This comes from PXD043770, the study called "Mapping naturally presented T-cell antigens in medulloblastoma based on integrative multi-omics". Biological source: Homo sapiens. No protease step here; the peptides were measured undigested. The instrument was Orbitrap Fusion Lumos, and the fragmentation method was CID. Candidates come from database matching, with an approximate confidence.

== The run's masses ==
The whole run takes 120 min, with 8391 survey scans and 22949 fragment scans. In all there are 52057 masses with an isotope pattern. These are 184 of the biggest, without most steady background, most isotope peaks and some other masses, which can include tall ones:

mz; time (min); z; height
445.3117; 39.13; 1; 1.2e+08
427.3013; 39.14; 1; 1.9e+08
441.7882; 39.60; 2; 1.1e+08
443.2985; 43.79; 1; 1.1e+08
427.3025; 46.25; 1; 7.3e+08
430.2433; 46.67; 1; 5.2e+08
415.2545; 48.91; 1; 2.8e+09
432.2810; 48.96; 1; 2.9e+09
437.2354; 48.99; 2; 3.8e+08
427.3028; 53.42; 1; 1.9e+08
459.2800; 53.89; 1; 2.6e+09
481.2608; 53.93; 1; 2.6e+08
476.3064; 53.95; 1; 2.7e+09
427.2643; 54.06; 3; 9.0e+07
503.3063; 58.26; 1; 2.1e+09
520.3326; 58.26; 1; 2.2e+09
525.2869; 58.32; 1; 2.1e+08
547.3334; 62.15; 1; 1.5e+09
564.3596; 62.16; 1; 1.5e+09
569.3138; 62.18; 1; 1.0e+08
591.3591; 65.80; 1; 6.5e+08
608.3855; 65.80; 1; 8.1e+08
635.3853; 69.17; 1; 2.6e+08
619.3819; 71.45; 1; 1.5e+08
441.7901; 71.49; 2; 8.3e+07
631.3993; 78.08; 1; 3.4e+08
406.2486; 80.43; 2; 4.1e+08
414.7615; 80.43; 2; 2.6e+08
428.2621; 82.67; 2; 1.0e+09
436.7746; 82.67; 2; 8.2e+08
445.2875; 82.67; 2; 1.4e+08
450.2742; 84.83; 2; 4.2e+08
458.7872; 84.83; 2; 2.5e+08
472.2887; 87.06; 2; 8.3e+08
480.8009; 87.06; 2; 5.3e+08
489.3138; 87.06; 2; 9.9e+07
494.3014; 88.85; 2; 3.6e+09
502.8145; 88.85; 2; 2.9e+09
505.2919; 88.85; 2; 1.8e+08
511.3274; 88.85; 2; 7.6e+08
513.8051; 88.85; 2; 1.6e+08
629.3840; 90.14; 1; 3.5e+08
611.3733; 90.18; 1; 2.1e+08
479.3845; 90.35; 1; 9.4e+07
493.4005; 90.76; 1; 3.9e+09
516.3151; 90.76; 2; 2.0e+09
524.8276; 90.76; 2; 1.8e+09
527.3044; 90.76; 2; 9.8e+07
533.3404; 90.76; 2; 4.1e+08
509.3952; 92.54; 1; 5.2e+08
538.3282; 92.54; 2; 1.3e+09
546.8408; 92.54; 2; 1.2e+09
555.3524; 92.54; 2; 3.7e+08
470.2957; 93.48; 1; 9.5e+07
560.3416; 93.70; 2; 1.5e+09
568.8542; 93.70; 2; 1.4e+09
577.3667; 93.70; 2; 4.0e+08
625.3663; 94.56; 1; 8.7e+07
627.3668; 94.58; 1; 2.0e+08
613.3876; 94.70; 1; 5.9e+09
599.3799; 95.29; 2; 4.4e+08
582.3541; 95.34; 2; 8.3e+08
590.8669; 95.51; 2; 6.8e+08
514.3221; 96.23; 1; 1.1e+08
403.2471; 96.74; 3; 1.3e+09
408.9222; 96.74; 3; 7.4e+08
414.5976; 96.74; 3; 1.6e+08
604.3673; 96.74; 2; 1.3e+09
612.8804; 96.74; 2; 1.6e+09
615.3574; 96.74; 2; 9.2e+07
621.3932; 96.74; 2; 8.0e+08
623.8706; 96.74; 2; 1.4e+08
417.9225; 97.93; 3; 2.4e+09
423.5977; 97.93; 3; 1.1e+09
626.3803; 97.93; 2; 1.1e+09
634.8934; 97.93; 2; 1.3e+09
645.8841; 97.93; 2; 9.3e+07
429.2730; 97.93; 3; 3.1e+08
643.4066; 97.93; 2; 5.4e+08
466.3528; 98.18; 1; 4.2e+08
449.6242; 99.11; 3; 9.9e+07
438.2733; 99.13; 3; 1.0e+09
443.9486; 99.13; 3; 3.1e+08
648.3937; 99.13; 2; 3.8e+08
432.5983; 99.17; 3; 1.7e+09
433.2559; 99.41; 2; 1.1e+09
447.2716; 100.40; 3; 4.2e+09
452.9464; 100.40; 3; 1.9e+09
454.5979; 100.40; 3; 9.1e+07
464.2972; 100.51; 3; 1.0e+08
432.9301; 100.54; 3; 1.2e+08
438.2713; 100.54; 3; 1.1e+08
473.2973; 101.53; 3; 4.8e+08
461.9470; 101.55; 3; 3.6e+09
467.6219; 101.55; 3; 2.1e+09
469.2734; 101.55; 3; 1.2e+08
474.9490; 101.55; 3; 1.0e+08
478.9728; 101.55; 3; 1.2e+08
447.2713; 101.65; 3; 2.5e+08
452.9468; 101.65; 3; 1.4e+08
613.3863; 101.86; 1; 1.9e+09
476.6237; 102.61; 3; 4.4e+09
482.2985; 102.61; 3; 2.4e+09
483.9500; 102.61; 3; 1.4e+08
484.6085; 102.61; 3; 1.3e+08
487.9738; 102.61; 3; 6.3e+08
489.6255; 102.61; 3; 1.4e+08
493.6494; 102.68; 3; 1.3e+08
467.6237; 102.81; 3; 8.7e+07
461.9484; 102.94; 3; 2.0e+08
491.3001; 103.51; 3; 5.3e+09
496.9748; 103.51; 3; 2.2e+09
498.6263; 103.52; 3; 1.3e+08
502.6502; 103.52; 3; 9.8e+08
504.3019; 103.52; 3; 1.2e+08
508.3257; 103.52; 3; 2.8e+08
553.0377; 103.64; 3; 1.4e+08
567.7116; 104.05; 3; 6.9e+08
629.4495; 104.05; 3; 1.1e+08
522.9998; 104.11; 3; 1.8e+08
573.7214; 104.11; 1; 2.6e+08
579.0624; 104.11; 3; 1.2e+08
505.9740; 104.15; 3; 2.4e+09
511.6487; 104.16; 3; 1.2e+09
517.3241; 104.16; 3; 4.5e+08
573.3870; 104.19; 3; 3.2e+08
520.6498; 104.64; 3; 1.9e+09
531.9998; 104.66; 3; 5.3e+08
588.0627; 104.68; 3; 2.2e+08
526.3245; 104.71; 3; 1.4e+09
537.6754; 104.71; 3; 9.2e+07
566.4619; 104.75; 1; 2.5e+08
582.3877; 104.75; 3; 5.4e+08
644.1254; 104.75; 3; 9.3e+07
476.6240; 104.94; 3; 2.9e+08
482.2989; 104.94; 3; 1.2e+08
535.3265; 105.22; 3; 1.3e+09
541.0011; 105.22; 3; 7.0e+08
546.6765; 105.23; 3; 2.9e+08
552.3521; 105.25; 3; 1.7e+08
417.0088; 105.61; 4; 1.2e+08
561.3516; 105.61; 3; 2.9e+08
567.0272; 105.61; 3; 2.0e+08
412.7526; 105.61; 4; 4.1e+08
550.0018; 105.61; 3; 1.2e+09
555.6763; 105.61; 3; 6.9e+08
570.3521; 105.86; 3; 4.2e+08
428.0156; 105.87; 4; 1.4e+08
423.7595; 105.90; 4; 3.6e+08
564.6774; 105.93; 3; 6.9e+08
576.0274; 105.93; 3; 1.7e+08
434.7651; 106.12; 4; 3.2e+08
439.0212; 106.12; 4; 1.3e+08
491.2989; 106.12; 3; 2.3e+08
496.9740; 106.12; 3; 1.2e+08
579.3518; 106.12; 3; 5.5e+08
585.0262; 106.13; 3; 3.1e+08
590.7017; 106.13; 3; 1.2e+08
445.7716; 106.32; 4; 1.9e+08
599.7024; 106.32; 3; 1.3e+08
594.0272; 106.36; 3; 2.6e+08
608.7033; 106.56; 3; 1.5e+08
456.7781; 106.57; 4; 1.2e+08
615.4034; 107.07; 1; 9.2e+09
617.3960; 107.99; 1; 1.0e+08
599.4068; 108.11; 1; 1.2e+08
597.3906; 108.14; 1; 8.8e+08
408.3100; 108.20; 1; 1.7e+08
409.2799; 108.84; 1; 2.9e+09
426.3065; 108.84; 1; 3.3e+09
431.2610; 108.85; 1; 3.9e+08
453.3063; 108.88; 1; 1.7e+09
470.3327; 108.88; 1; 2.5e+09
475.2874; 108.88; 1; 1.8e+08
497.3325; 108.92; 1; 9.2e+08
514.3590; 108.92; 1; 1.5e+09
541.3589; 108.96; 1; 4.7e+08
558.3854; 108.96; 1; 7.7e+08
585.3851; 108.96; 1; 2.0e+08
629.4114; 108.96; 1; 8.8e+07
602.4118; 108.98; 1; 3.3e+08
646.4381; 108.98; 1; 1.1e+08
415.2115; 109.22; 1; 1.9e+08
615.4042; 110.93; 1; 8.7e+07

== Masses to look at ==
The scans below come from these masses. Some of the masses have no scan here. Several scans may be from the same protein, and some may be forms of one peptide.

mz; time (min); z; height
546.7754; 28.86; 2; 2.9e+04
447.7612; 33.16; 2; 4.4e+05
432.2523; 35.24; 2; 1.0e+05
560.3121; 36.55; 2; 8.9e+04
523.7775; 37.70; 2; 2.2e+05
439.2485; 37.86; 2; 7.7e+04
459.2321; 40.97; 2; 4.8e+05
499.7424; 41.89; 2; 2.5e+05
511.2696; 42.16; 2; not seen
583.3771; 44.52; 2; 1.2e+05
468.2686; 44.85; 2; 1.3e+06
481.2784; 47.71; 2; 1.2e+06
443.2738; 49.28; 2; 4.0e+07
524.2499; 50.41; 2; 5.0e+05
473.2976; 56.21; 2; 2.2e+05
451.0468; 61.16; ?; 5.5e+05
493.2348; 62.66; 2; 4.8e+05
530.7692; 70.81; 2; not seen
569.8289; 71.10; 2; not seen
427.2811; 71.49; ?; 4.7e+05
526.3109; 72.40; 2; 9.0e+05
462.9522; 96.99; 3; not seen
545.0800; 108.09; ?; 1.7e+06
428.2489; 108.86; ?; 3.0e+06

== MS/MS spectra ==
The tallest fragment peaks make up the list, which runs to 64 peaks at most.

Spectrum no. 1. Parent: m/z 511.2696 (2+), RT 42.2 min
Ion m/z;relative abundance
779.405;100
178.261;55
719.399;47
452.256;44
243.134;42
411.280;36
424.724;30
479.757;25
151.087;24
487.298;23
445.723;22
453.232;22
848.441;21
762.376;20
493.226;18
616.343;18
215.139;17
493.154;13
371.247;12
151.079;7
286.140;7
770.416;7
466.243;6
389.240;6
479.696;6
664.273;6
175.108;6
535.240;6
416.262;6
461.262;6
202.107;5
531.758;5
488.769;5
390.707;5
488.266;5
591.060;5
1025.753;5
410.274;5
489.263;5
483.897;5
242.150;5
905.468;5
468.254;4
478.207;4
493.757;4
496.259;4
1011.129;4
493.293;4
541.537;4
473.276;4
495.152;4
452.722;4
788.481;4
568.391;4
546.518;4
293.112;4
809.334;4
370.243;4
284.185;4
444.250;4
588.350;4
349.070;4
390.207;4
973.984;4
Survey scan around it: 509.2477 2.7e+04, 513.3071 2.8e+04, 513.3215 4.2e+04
Fragment assignments: 416.26 (y_3 +RQI), 487.30 (y_4 +A), 616.34 (y_5 +E), 779.41 (y_6 +Y), 390.21 (y_6^2), 243.13 (b_2 +LE), 535.24 (b_4 +YE), 762.38 (b_6 +AR), 445.72 (b_7^2 +Q), 242.15 (y_2-H2O), 215.14 (a_2)
Best match: LEYEARQI
Posterior probability: 99%
From: Adenomatous polyposis coli protein (APC, P25054)

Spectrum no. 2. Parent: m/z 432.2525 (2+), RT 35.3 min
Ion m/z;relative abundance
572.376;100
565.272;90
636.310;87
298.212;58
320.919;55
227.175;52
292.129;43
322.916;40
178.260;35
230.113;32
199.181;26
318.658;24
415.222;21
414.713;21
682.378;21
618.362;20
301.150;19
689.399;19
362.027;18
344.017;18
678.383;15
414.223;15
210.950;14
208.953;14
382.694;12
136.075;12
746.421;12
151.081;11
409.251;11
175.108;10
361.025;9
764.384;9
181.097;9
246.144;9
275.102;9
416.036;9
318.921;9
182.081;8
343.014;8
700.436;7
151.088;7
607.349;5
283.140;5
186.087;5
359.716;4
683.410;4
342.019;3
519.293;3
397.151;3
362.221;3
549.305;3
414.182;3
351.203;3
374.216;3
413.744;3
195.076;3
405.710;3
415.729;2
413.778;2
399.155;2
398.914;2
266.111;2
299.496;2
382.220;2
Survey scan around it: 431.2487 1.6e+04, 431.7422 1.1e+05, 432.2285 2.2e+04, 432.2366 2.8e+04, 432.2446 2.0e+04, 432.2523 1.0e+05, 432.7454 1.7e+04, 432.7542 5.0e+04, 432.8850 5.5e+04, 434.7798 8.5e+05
Fragment assignments: 175.11 (y_2 +GV), 246.14 (y_3 +A), 572.38 (y_6 +KVV), 700.44 (y_7 +Q), 292.13 (b_2 +YQ), 519.29 (b_4 +KV), 618.36 (b_5 +V), 689.40 (b_6 +A), 746.42 (b_7 +G), 683.41 (y_7-NH3), 275.10 (b_2-NH3), 136.08 (immonium Y)
Best match: YQKVVAGV
Posterior probability: 99%
From: Hemoglobin subunit beta (HBB, P68871) (or a close relative)

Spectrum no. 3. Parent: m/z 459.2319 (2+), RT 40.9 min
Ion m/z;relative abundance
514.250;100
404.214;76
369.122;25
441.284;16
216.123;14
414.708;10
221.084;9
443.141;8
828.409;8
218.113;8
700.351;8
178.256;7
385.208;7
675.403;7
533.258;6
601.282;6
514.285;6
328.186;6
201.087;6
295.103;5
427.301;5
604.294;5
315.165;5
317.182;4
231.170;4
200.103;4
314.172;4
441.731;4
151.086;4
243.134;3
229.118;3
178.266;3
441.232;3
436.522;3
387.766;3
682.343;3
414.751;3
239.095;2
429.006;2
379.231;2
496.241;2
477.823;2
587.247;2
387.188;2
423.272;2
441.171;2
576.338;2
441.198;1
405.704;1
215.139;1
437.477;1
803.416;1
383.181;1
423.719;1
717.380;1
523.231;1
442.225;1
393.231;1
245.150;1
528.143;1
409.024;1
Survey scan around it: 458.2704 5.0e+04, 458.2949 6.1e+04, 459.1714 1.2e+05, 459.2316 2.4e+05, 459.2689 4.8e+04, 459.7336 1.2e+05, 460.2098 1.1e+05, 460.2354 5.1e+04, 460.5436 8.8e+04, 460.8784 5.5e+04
Fragment assignments: 218.11 (y_2 +QA), 317.18 (y_3 +V), 404.21 (y_4 +S), 533.26 (y_5 +E), 604.29 (y_6 +A), 717.38 (y_7 +I), 201.09 (b_2 +AE), 314.17 (b_3 +I), 385.21 (b_4 +A), 514.25 (b_5 +E), 601.28 (b_6 +S), 700.35 (b_7 +V), 828.41 (b_8 +Q), 200.10 (y_2-H2O), 387.19 (y_4-NH3), 496.24 (b_5-H2O), 682.34 (b_7-H2O), 215.14 (int. EI-CO), 243.13 (int. EI), 315.17 (int. SVQ)
Best match: AEIAESVQA
Posterior probability: 99%
From: Alpha- and gamma-adaptin-binding protein p34 (AAGAB, Q6PD74)

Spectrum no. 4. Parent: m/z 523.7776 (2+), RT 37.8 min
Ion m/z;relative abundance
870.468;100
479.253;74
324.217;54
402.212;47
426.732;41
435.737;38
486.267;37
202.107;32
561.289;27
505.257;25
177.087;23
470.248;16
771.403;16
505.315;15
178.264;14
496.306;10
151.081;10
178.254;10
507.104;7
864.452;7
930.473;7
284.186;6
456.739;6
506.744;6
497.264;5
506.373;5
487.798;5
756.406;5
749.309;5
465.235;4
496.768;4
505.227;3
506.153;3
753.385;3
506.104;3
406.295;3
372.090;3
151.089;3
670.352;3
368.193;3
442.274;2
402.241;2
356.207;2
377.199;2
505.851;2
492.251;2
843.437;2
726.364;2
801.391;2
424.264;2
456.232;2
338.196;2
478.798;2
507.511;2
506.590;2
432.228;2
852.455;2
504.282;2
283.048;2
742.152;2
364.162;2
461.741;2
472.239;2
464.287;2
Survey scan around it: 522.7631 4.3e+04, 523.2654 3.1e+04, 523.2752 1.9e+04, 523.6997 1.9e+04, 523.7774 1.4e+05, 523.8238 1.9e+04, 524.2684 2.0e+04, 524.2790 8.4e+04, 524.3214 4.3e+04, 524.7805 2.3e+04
Fragment assignments: 177.09 (y_2 +SA), 377.20 (y_4 +TV), 561.29 (y_6 +PS), 486.27 (b_4), 670.35 (b_6 +PS), 771.40 (b_7 +T), 870.47 (b_8 +V), 435.74 (b_8^2), 479.25 (b_9^2 +S), 753.39 (b_7-H2O), 852.46 (b_8-H2O), 426.73 (b_8-H2O^2), 470.25 (b_9-H2O^2), 472.24 (int. PSTVS)
Best match: RESLPSTVSA
Posterior probability: 99%
From: Arf-GAP with coiled-coil, ANK repeat and PH domain-containing protein 2 (ACAP2, Q15057)

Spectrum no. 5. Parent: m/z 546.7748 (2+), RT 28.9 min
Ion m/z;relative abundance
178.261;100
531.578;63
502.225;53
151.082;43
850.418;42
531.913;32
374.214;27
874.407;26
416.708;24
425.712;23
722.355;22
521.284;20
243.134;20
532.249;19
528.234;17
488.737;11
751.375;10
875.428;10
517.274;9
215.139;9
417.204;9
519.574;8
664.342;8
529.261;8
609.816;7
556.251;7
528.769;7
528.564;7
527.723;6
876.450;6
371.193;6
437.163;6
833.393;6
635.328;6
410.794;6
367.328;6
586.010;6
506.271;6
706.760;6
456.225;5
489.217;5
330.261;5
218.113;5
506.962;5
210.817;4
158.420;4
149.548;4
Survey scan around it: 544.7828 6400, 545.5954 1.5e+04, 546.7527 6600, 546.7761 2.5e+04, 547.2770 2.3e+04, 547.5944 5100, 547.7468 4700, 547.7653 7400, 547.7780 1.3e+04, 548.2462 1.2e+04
Fragment assignments: 218.11 (y_2 +QA), 374.21 (y_3 +R), 521.28 (y_4 +F), 635.33 (y_5 +N), 722.36 (y_6 +S), 850.42 (y_7 +Q), 425.71 (y_7^2), 243.13 (b_2 +IE), 371.19 (b_3 +Q), 875.43 (b_7), 833.39 (y_7-NH3), 416.71 (y_7-H2O^2), 417.20 (y_7-NH3^2), 215.14 (a_2)
Best match: IEQSNFRQA
Posterior probability: 99%
From: Peroxisomal targeting signal 1 receptor (PEX5, P50542)

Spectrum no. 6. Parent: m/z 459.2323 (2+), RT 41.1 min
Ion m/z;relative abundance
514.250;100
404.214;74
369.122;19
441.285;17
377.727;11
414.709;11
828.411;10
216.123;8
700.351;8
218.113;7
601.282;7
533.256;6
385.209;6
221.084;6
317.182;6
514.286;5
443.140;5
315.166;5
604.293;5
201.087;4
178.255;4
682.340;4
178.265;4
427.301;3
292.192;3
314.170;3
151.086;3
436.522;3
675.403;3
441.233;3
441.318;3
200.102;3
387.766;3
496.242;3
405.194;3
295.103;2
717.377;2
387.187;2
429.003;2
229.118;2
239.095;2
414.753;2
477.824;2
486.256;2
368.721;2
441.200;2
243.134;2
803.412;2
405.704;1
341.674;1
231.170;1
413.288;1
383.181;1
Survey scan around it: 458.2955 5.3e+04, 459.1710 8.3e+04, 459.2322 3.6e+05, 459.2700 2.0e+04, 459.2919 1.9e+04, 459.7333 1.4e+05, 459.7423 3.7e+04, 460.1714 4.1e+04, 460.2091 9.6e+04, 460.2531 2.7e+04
Same precursor as scan 3 and at about the same time. Shared peaks include scan 3's b_7, b_8, y_2, y_3, y_4, y_5, y_6 and y_7.
Fragment assignments: 218.11 (y_2 +QA), 317.18 (y_3 +V), 404.21 (y_4 +S), 533.26 (y_5 +E), 604.29 (y_6 +A), 717.38 (y_7 +I), 201.09 (b_2 +AE), 314.17 (b_3 +I), 385.21 (b_4 +A), 514.25 (b_5 +E), 601.28 (b_6 +S), 700.35 (b_7 +V), 828.41 (b_8 +Q), 200.10 (y_2-H2O), 387.19 (y_4-NH3), 496.24 (b_5-H2O), 682.34 (b_7-H2O), 486.26 (a_5), 243.13 (int. EI), 315.17 (int. SVQ)
Best match: AEIAESVQA
Posterior probability: 99%
From: Alpha- and gamma-adaptin-binding protein p34 (AAGAB, Q6PD74)

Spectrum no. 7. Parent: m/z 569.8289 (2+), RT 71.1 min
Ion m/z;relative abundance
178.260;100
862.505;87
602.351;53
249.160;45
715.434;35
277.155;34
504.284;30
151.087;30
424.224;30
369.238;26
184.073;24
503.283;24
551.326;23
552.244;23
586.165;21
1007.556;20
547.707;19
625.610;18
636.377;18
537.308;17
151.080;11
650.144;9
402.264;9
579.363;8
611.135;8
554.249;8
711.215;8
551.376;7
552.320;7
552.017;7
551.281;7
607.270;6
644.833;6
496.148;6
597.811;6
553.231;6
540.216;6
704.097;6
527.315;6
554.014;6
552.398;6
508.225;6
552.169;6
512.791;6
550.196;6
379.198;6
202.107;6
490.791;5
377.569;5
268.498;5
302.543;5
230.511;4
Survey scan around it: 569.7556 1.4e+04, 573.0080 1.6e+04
Fragment assignments: 503.28 (y_4), 602.35 (y_5 +V), 715.43 (y_6 +I), 862.51 (y_7 +F), 277.16 (b_2 +YL), 424.22 (b_3 +F), 537.31 (b_4 +I), 636.38 (b_5 +V), 1007.56 (b_8 +KNE), 504.28 (b_8^2), 249.16 (a_2)
Best match: YLFIVKNEL
Posterior probability: 99%
From: Sodium-coupled neutral amino acid symporter 1 (SLC38A1, Q9H2H9)

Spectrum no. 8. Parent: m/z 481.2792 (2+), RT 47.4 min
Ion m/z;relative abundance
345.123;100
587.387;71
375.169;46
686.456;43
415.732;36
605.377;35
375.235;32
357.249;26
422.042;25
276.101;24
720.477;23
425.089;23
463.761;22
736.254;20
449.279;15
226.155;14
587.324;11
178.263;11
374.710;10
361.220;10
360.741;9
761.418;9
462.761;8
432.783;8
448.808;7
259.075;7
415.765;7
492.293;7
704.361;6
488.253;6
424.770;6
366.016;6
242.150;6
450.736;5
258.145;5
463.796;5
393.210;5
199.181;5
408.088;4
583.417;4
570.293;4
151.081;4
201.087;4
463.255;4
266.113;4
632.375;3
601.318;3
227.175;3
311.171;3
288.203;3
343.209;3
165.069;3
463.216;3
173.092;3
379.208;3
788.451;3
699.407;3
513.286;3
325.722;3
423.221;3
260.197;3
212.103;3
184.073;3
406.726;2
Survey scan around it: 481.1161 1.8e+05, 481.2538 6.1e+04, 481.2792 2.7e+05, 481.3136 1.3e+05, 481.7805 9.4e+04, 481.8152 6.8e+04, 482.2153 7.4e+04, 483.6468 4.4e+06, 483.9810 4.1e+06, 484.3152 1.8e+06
Fragment assignments: 288.20 (y_2 +RI), 375.24 (y_3 +S), 587.39 (y_5 +LV), 686.46 (y_6 +V), 276.10 (b_2 +M[+15.9949]Q), 375.17 (b_3 +V), 488.25 (b_4 +L), 587.32 (b_5 +V), 415.73 (b_7^2 +SR), 212.10 (b_2-CH4SO), 259.08 (b_2-NH3), 311.17 (b_3-CH4SO), 570.29 (b_5-NH3), 406.73 (b_7-H2O^2), 449.28 (precursor-CH4SO^2), 343.21 (int. VSR)
Best match: M[+15.9949]QVLVSRI
Posterior probability: 99%
From: Bcl-2-like protein 1 (BCL2L1, Q07817)
Probable second peptide in the scan: AEEFKVPAA (2+), giving 201.09 (b_2), 258.15 (y_3), 632.38 (y_6), 704.36 (b_6), 761.42 (y_7)

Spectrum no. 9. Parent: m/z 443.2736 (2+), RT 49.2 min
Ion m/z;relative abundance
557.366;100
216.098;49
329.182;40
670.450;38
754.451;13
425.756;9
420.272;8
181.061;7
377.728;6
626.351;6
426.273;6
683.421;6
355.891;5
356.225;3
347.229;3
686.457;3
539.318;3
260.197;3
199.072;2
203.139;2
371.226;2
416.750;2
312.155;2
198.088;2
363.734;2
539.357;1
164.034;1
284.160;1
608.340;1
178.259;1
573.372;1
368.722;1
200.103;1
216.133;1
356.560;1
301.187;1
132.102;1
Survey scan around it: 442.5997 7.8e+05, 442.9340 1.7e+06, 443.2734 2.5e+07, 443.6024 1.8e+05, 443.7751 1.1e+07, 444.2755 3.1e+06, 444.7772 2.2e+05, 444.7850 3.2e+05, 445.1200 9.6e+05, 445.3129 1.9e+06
Fragment assignments: 132.10 (y_1 +I), 260.20 (y_2 +K), 347.23 (y_3 +S), 557.37 (y_5 +PL), 670.45 (y_6 +I), 216.10 (b_2 +SQ), 329.18 (b_3 +I), 539.32 (b_5 +PL), 626.35 (b_6 +S), 754.45 (b_7 +K), 377.73 (b_7^2), 539.36 (y_5-H2O), 198.09 (b_2-H2O), 199.07 (b_2-NH3), 312.16 (b_3-NH3), 608.34 (b_6-H2O), 368.72 (b_7-H2O^2), 301.19 (a_3), 216.13 (int. SK), 426.27 (int. PLSK)
Best match: SQIPLSKI
Posterior probability: 99%
From: X-ray repair cross-complementing protein 5 (XRCC5, P13010)

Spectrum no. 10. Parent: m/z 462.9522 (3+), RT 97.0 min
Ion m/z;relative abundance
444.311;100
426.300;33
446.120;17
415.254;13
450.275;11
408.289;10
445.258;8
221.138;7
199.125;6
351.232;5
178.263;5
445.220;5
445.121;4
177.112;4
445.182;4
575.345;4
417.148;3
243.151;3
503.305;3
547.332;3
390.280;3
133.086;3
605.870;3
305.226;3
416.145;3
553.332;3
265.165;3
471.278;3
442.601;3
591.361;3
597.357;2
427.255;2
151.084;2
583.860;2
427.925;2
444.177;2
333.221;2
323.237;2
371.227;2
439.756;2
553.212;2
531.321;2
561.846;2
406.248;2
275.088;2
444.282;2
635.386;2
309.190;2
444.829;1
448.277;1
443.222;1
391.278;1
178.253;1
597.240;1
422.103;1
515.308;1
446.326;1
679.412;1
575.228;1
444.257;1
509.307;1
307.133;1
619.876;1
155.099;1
Fragment assignments: no ion series assigned
Best match: unidentified

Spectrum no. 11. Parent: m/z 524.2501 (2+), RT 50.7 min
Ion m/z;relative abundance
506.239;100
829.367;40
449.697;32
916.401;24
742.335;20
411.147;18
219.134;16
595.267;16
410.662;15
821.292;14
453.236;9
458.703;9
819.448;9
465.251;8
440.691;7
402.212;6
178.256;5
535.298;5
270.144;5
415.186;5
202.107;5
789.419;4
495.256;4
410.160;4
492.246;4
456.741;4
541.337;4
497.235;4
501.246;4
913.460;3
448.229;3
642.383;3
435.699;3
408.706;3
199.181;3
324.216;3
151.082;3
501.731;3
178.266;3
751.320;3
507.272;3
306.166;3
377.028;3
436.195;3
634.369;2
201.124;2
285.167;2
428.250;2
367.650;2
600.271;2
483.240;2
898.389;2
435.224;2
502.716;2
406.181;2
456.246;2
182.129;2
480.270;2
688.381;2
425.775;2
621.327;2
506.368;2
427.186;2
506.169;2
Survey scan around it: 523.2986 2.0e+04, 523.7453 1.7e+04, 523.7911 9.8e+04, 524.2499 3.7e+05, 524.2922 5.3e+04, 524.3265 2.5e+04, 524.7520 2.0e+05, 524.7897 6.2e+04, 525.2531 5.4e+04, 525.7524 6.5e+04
Fragment assignments: 219.13 (y_2 +SL), 306.17 (y_3 +S), 453.24 (y_4 +F), 600.27 (y_5 +M[+15.9949]), 285.17 (b_2 +RQ), 448.23 (b_3 +Y), 595.27 (b_4 +M[+15.9949]), 742.34 (b_5 +F), 829.37 (b_6 +S), 415.19 (b_6^2), 916.40 (b_7 +S), 458.70 (b_7^2), 201.12 (y_2-H2O), 435.22 (y_4-H2O), 406.18 (b_6-H2O^2), 898.39 (b_7-H2O), 449.70 (b_7-H2O^2)
Best match: RQYM[+15.9949]FSSL
Posterior probability: 99%
From: X-ray repair cross-complementing protein 5 (XRCC5, P13010)

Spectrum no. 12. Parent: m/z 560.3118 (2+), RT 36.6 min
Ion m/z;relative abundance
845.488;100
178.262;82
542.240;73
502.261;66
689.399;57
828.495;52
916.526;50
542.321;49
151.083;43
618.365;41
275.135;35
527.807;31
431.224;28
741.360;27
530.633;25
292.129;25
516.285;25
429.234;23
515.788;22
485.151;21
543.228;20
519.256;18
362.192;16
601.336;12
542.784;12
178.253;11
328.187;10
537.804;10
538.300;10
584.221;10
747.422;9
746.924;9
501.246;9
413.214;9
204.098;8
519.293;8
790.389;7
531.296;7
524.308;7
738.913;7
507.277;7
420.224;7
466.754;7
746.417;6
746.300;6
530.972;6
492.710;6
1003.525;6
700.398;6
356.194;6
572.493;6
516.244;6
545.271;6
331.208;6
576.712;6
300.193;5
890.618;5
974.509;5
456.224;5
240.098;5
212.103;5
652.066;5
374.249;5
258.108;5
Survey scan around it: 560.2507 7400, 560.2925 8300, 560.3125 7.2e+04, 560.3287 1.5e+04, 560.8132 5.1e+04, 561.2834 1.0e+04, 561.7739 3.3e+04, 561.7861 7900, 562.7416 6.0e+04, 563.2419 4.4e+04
Compared with scan 2, this peptide measures about 256.12 Da heavier. Shared peaks include scan 2's b_2, b_4, b_5, b_6 and b_7. Shifted by that mass: scan 2's y_2 to 431.22 (y_5 here), y_3 to 502.26 (y_6 here), y_6 to 828.50 (y_9 here).
Fragment assignments: 204.10 (y_2 +NA), 275.14 (y_3 +A), 431.22 (y_5 +GV), 502.26 (y_6 +A), 601.34 (y_7 +V), 700.40 (y_8 +V), 828.50 (y_9 +K), 292.13 (b_2 +YQ), 420.22 (b_3 +K), 519.29 (b_4 +V), 618.37 (b_5 +V), 689.40 (b_6 +A), 746.42 (b_7 +G), 845.49 (b_8 +V), 916.53 (b_9 +A), 515.79 (b_10^2 +N), 258.11 (y_3-NH3), 356.19 (y_4-H2O), 507.28 (b_10-NH3^2), 516.29 (b_10^2 isotope)
Best match: YQKVVAGVANA
Posterior probability: 99%
From: Hemoglobin subunit beta (HBB, P68871) (or a close relative)

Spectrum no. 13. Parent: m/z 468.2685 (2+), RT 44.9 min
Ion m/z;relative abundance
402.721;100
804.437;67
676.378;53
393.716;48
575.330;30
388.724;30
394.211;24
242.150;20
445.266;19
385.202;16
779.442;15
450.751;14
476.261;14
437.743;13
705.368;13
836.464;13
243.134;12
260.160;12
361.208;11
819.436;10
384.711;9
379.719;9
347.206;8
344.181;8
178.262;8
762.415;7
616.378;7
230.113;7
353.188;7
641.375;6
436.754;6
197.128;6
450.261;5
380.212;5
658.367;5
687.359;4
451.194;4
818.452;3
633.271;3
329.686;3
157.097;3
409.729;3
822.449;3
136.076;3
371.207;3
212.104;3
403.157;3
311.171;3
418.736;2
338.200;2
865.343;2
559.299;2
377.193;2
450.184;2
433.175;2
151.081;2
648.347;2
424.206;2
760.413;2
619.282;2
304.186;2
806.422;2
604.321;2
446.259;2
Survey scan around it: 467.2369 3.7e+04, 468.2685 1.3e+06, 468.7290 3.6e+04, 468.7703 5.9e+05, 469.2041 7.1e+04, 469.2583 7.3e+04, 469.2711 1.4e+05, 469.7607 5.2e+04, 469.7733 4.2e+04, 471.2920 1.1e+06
Fragment assignments: 260.16 (y_2 +QI), 361.21 (y_3 +T), 616.38 (y_5 +RV), 779.44 (y_6 +Y), 836.46 (y_7 +G), 418.74 (y_7^2), 157.10 (b_2 +VG), 476.26 (b_4 +YR), 575.33 (b_5 +V), 676.38 (b_6 +T), 804.44 (b_7 +Q), 402.72 (b_7^2), 242.15 (y_2-H2O), 243.13 (y_2-NH3), 344.18 (y_3-NH3), 762.42 (y_6-NH3), 818.45 (y_7-H2O), 819.44 (y_7-NH3), 409.73 (y_7-H2O^2), 658.37 (b_6-H2O), 329.69 (b_6-H2O^2), 393.72 (b_7-H2O^2), 394.21 (b_7-NH3^2), 212.10 (int. TQ-H2O), 230.11 (int. TQ), 377.19 (int. GYR), 136.08 (immonium Y)
Best match: VGYRVTQI
Posterior probability: 99%
From: E3 ISG15--protein ligase HERC5 (HERC5, Q9UII4)

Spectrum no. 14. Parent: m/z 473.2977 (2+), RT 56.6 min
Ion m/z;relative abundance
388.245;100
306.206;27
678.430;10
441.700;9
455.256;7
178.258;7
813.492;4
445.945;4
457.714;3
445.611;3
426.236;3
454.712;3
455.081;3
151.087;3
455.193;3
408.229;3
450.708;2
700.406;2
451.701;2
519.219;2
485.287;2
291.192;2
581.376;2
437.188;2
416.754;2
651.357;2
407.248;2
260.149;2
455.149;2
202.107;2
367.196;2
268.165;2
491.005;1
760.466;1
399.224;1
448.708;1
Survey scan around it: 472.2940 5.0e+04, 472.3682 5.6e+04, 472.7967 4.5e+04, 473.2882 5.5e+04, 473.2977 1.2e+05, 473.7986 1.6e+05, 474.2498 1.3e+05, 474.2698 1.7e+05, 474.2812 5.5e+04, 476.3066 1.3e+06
Fragment assignments: 581.38 (y_5), 291.19 (y_5^2), 678.43 (y_6 +P), 388.25 (y_7^2 +P), 268.17 (b_3 +GIP)
Best match: GIPPHVVKV
Posterior probability: 98%
From: Ras GTPase-activating protein-binding protein 1 (G3BP1, Q13283)

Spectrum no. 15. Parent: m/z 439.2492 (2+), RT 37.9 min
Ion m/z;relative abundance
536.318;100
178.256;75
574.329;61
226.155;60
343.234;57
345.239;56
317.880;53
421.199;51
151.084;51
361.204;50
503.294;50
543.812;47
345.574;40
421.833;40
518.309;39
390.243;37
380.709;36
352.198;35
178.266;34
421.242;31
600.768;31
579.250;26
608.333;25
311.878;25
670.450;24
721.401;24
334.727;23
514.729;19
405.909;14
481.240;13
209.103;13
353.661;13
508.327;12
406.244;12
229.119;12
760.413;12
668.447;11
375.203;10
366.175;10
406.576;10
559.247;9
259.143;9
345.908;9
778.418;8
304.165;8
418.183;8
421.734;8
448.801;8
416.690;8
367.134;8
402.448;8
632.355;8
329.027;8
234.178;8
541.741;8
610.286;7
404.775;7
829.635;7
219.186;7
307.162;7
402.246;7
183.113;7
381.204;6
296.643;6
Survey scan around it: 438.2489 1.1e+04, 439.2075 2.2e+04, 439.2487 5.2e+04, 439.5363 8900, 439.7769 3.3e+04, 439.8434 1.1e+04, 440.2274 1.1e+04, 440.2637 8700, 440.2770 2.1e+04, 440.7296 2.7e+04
Fragment assignments: 402.25 (y_3 +RQV), 503.29 (y_4 +T), 574.33 (y_5 +A), 721.40 (y_6 +F), 361.20 (y_6^2), 778.42 (y_7 +G), 304.17 (b_3 +VGF), 375.20 (b_4 +A), 632.36 (b_6 +TR), 760.41 (b_7 +Q), 380.71 (b_7^2), 229.12 (y_2-NH3), 352.20 (y_6-H2O^2), 381.20 (y_7-NH3^2)
Best match: VGFATRQV
Posterior probability: 99%
From: Fatty acid-binding protein, brain (FABP7, O15540) (or a close relative)

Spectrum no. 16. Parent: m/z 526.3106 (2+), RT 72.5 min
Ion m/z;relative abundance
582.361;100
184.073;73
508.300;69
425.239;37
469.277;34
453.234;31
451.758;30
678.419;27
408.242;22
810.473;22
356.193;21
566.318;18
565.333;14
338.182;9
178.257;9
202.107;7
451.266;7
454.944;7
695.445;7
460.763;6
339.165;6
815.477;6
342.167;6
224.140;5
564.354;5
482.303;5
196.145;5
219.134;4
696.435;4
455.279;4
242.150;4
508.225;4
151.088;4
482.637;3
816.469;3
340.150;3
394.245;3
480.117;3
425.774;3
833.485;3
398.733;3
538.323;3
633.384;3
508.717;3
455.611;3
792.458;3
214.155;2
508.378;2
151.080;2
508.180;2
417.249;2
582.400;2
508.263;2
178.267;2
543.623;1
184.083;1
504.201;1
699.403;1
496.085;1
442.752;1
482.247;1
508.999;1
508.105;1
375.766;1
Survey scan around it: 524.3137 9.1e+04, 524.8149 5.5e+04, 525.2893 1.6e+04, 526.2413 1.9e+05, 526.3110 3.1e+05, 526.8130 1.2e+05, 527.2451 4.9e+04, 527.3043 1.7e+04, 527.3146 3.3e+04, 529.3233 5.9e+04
Fragment assignments: 219.13 (y_2 +SL), 356.19 (y_3 +H), 469.28 (y_4 +I), 582.36 (y_5 +I), 695.45 (y_6 +I), 810.47 (y_7 +D), 242.15 (b_2 +QL), 696.44 (b_6), 833.49 (b_7 +H), 417.25 (b_7^2), 460.76 (b_8^2 +S), 338.18 (y_3-H2O), 451.27 (y_4-H2O), 564.35 (y_5-H2O), 792.46 (y_7-H2O), 224.14 (b_2-H2O), 339.17 (b_3-H2O), 340.15 (b_3-NH3), 453.23 (b_4-NH3), 565.33 (b_5-H2O), 566.32 (b_5-NH3), 678.42 (b_6-H2O), 815.48 (b_7-H2O), 816.47 (b_7-NH3), 408.24 (b_7-H2O^2), 451.76 (b_8-H2O^2), 214.16 (a_2)
Best match: QLDIIIHSL
Posterior probability: 99%
From: X-ray repair cross-complementing protein 5 (XRCC5, P13010)

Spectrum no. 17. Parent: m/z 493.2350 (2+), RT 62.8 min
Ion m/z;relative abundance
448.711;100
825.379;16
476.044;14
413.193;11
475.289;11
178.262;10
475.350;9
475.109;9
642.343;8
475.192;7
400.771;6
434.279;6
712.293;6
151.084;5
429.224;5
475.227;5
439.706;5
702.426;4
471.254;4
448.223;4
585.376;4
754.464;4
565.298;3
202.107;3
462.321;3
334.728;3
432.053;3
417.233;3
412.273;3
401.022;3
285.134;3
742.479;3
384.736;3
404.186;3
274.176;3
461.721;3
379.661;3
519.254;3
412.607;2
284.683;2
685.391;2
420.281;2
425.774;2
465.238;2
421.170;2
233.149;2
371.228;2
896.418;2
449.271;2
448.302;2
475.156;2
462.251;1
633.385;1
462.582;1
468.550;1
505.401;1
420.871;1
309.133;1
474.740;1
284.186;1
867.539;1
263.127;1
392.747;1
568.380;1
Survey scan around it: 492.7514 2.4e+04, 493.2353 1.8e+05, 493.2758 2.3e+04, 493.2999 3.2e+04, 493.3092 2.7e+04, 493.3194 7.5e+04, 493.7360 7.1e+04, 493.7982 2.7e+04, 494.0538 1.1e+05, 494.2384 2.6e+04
Fragment assignments: 274.18 (y_3 +LAA), 565.30 (y_6 +FGS), 421.17 (b_3 +QEY), 712.29 (b_6 +FGS), 825.38 (b_7 +L), 896.42 (b_8 +A)
Best match: QEYFGSLAA
Posterior probability: 80%
Competing matches: QYSDAFLAA [5%]
From: Inosine triphosphate pyrophosphatase (ITPA, Q9BY32), if the peptide is right

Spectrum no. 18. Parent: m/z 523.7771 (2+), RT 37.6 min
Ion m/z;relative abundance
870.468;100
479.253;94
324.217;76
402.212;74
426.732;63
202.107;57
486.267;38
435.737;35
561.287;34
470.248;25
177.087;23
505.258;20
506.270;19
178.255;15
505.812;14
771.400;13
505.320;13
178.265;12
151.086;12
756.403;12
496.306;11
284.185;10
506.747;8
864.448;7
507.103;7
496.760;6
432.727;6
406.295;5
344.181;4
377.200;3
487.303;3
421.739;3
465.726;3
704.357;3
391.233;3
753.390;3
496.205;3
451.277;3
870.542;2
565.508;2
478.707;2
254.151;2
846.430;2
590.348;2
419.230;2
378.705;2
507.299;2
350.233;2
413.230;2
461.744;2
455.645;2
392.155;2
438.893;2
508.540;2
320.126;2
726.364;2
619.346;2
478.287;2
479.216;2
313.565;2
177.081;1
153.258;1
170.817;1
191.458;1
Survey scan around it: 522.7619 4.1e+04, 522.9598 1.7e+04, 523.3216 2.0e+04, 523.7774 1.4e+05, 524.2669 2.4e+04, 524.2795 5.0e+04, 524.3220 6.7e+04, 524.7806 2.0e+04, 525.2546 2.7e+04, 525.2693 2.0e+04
Same precursor as scan 4 and at about the same time. Shared peaks include that scan's b_4, b_7, b_8, b_8^2, b_9^2, y_2, y_4 and y_6.
Fragment assignments: 177.09 (y_2 +SA), 377.20 (y_4 +TV), 561.29 (y_6 +PS), 486.27 (b_4), 771.40 (b_7 +PST), 870.47 (b_8 +V), 435.74 (b_8^2), 479.25 (b_9^2 +S), 753.39 (b_7-H2O), 426.73 (b_8-H2O^2), 470.25 (b_9-H2O^2)
Best match: RESLPSTVSA
Posterior probability: 95%
From: Arf-GAP with coiled-coil, ANK repeat and PH domain-containing protein 2 (ACAP2, Q15057)

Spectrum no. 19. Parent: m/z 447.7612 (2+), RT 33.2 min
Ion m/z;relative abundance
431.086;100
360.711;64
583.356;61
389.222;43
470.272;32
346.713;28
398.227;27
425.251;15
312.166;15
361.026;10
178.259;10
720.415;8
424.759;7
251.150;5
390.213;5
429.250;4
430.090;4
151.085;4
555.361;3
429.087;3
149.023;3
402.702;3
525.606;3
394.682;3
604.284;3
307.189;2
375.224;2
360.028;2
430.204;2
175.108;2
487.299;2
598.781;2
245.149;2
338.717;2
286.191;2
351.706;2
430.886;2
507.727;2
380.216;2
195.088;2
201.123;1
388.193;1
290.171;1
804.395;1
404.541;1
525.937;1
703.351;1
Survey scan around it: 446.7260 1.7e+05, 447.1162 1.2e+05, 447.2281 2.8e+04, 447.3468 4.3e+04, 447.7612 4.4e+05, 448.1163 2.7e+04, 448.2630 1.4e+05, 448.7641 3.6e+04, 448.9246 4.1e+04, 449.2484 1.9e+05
Fragment assignments: 175.11 (y_2 +GV), 312.17 (y_3 +H), 425.25 (y_4 +I), 470.27 (b_4), 583.36 (b_5 +I), 720.42 (b_6 +H), 360.71 (b_6^2), 389.22 (b_7^2 +G), 351.71 (b_6-H2O^2), 380.22 (b_7-H2O^2), 555.36 (a_5), 195.09 (int. HG), 251.15 (int. IH)
Best match: RLAEIHGV
Posterior probability: 98%
From: Dihydropyrimidinase-related protein 4 (DPYSL4, O14531)

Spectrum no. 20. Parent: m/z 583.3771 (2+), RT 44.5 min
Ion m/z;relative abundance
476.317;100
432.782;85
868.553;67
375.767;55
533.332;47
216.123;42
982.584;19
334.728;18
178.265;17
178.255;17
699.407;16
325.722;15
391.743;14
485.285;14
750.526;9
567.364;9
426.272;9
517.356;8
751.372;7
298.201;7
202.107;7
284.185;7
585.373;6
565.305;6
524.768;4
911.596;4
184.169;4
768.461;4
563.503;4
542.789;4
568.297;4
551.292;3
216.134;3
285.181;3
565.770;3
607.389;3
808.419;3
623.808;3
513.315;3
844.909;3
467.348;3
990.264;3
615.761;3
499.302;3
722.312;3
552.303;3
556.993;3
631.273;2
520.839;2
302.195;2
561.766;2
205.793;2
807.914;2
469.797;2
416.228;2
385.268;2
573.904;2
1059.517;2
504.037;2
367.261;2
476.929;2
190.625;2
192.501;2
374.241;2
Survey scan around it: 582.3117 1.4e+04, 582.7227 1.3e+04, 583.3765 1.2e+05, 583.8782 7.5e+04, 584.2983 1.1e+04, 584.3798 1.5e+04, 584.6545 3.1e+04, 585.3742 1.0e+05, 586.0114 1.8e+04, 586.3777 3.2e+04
Fragment assignments: no ion series assigned
Best match: unassigned

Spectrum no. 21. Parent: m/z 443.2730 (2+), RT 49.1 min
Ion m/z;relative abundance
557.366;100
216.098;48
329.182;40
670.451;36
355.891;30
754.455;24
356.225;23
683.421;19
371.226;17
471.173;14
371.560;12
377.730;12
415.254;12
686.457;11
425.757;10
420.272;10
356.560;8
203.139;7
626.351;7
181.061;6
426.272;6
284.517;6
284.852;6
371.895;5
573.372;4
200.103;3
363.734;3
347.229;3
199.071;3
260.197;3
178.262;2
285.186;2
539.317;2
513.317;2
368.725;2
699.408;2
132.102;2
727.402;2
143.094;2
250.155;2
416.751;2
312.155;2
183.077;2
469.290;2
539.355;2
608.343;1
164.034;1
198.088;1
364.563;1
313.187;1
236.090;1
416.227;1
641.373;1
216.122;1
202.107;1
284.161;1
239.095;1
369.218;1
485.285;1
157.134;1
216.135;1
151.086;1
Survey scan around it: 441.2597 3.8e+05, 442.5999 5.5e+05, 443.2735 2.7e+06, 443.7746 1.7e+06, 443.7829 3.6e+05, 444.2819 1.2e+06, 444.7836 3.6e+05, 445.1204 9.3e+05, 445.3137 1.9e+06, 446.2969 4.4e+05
Same precursor as scan 9 and at about the same time. Shared peaks include scan 9's b_5, b_6, b_7^2, y_1, y_2, y_3, y_5 and y_6.
Fragment assignments: 132.10 (y_1 +I), 260.20 (y_2 +K), 347.23 (y_3 +S), 557.37 (y_5 +PL), 670.45 (y_6 +I), 216.10 (b_2 +SQ), 329.18 (b_3 +I), 539.32 (b_5 +PL), 626.35 (b_6 +S), 377.73 (b_7^2 +K), 539.36 (y_5-H2O), 198.09 (b_2-H2O), 199.07 (b_2-NH3), 312.16 (b_3-NH3), 608.34 (b_6-H2O), 368.73 (b_7-H2O^2), 369.22 (b_7-NH3^2), 216.14 (int. SK), 426.27 (int. PLSK)
Best match: SQIPLSKI
Posterior probability: 99%
From: X-ray repair cross-complementing protein 5 (XRCC5, P13010)

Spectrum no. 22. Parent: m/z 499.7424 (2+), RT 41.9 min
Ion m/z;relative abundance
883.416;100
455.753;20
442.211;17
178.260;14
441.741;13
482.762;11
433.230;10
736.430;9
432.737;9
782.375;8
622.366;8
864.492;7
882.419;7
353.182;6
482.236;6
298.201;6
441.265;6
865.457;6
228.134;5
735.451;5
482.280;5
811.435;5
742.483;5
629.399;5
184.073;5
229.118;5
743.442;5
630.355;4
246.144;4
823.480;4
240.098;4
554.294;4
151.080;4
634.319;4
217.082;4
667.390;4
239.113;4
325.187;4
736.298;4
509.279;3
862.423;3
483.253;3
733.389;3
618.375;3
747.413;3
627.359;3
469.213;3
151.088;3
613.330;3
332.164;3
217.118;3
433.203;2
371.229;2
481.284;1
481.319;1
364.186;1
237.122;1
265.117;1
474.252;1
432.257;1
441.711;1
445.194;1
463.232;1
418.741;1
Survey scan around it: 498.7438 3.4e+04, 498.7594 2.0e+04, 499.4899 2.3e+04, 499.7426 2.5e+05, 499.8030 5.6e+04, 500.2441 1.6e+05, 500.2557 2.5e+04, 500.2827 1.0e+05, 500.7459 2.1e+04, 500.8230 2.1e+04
Fragment assignments: 217.12 (y_2 +TP), 554.29 (y_5 +SHI), 217.08 (b_2 +SE), 445.19 (b_4 +DI), 782.38 (b_7 +SHI), 883.42 (b_8 +T), 442.21 (b_8^2), 325.19 (y_6-H2O^2), 433.20 (b_8-H2O^2)
Best match: SEDISHITP
Posterior probability: 95%
From: ADP-ribosylation factor-like protein 3 (ARL3, P36405)

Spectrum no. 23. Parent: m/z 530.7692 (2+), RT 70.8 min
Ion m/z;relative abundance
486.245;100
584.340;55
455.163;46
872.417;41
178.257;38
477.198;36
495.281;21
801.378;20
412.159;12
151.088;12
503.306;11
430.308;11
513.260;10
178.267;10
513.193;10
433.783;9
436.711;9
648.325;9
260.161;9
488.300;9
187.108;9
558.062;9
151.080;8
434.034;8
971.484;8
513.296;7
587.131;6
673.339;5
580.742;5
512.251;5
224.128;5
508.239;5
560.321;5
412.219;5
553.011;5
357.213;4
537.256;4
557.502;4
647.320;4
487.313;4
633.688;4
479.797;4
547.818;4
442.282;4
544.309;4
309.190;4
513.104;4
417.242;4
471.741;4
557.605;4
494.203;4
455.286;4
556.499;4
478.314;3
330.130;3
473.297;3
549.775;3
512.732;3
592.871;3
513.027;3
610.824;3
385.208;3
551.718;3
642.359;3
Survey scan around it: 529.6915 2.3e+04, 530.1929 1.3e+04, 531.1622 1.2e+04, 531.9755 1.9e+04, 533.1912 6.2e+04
Fragment assignments: 260.16 (y_3 +AVA), 584.34 (y_6 +PNL), 330.13 (b_3 +AEE), 477.20 (b_4 +F), 801.38 (b_7 +PNL), 872.42 (b_8 +A), 971.48 (b_9 +V)
Best match: AEEFPNLAVA
Posterior probability: 99%
From: Selenocysteine insertion sequence-binding protein 2 (SECISBP2, Q96T21)

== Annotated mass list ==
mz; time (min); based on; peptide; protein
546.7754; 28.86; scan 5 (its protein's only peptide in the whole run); IEQSNFRQA; PEX5 (rests on one peptide)
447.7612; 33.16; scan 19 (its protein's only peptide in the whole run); RLAEIHGV; DPYSL4 (rests on one peptide)
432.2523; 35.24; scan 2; YQKVVAGV; HBB (or a close relative)
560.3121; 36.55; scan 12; YQKVVAGVANA; HBB (or a close relative)
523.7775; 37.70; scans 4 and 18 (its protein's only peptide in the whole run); RESLPSTVSA; ACAP2 (rests on one peptide)
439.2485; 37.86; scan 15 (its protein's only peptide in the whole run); VGFATRQV; FABP7 (or a close relative) (rests on one peptide)
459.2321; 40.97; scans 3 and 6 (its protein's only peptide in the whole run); AEIAESVQA; AAGAB (rests on one peptide)
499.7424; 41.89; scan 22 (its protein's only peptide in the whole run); SEDISHITP; ARL3 (rests on one peptide)
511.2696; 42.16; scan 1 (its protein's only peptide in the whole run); LEYEARQI; APC (rests on one peptide)
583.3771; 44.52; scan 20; unassigned; -
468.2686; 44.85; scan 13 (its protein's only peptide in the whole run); VGYRVTQI; HERC5 (rests on one peptide)
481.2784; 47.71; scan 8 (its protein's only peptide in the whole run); M[+15.9949]QVLVSRI; BCL2L1 (rests on one peptide)
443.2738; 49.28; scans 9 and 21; SQIPLSKI; XRCC5
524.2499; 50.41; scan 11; RQYM[+15.9949]FSSL; XRCC5
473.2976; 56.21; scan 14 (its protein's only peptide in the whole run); GIPPHVVKV; G3BP1 (rests on one peptide)
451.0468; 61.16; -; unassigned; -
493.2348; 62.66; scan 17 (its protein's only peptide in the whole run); QEYFGSLAA (uncertain); ITPA, if the peptide is right (rests on one peptide)
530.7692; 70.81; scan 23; AEEFPNLAVA; SECISBP2
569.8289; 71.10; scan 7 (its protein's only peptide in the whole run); YLFIVKNEL; SLC38A1 (rests on one peptide)
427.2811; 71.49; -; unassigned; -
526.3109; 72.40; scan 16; QLDIIIHSL; XRCC5
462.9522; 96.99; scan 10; unassigned; -
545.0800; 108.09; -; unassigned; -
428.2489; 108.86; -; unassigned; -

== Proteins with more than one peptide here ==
- Scans 2 and 12: 2 peptides of Hemoglobin subunit beta (HBB, P68871). These scans cover residues 131-141 of its 147 residues. Each could also come from a close relative.
- Scans 9, 11, 16 and 21: 3 peptides of X-ray repair cross-complementing protein 5 (XRCC5, P13010). These scans cover residues 146-154, 431-438 and 526-533 of its 732 residues.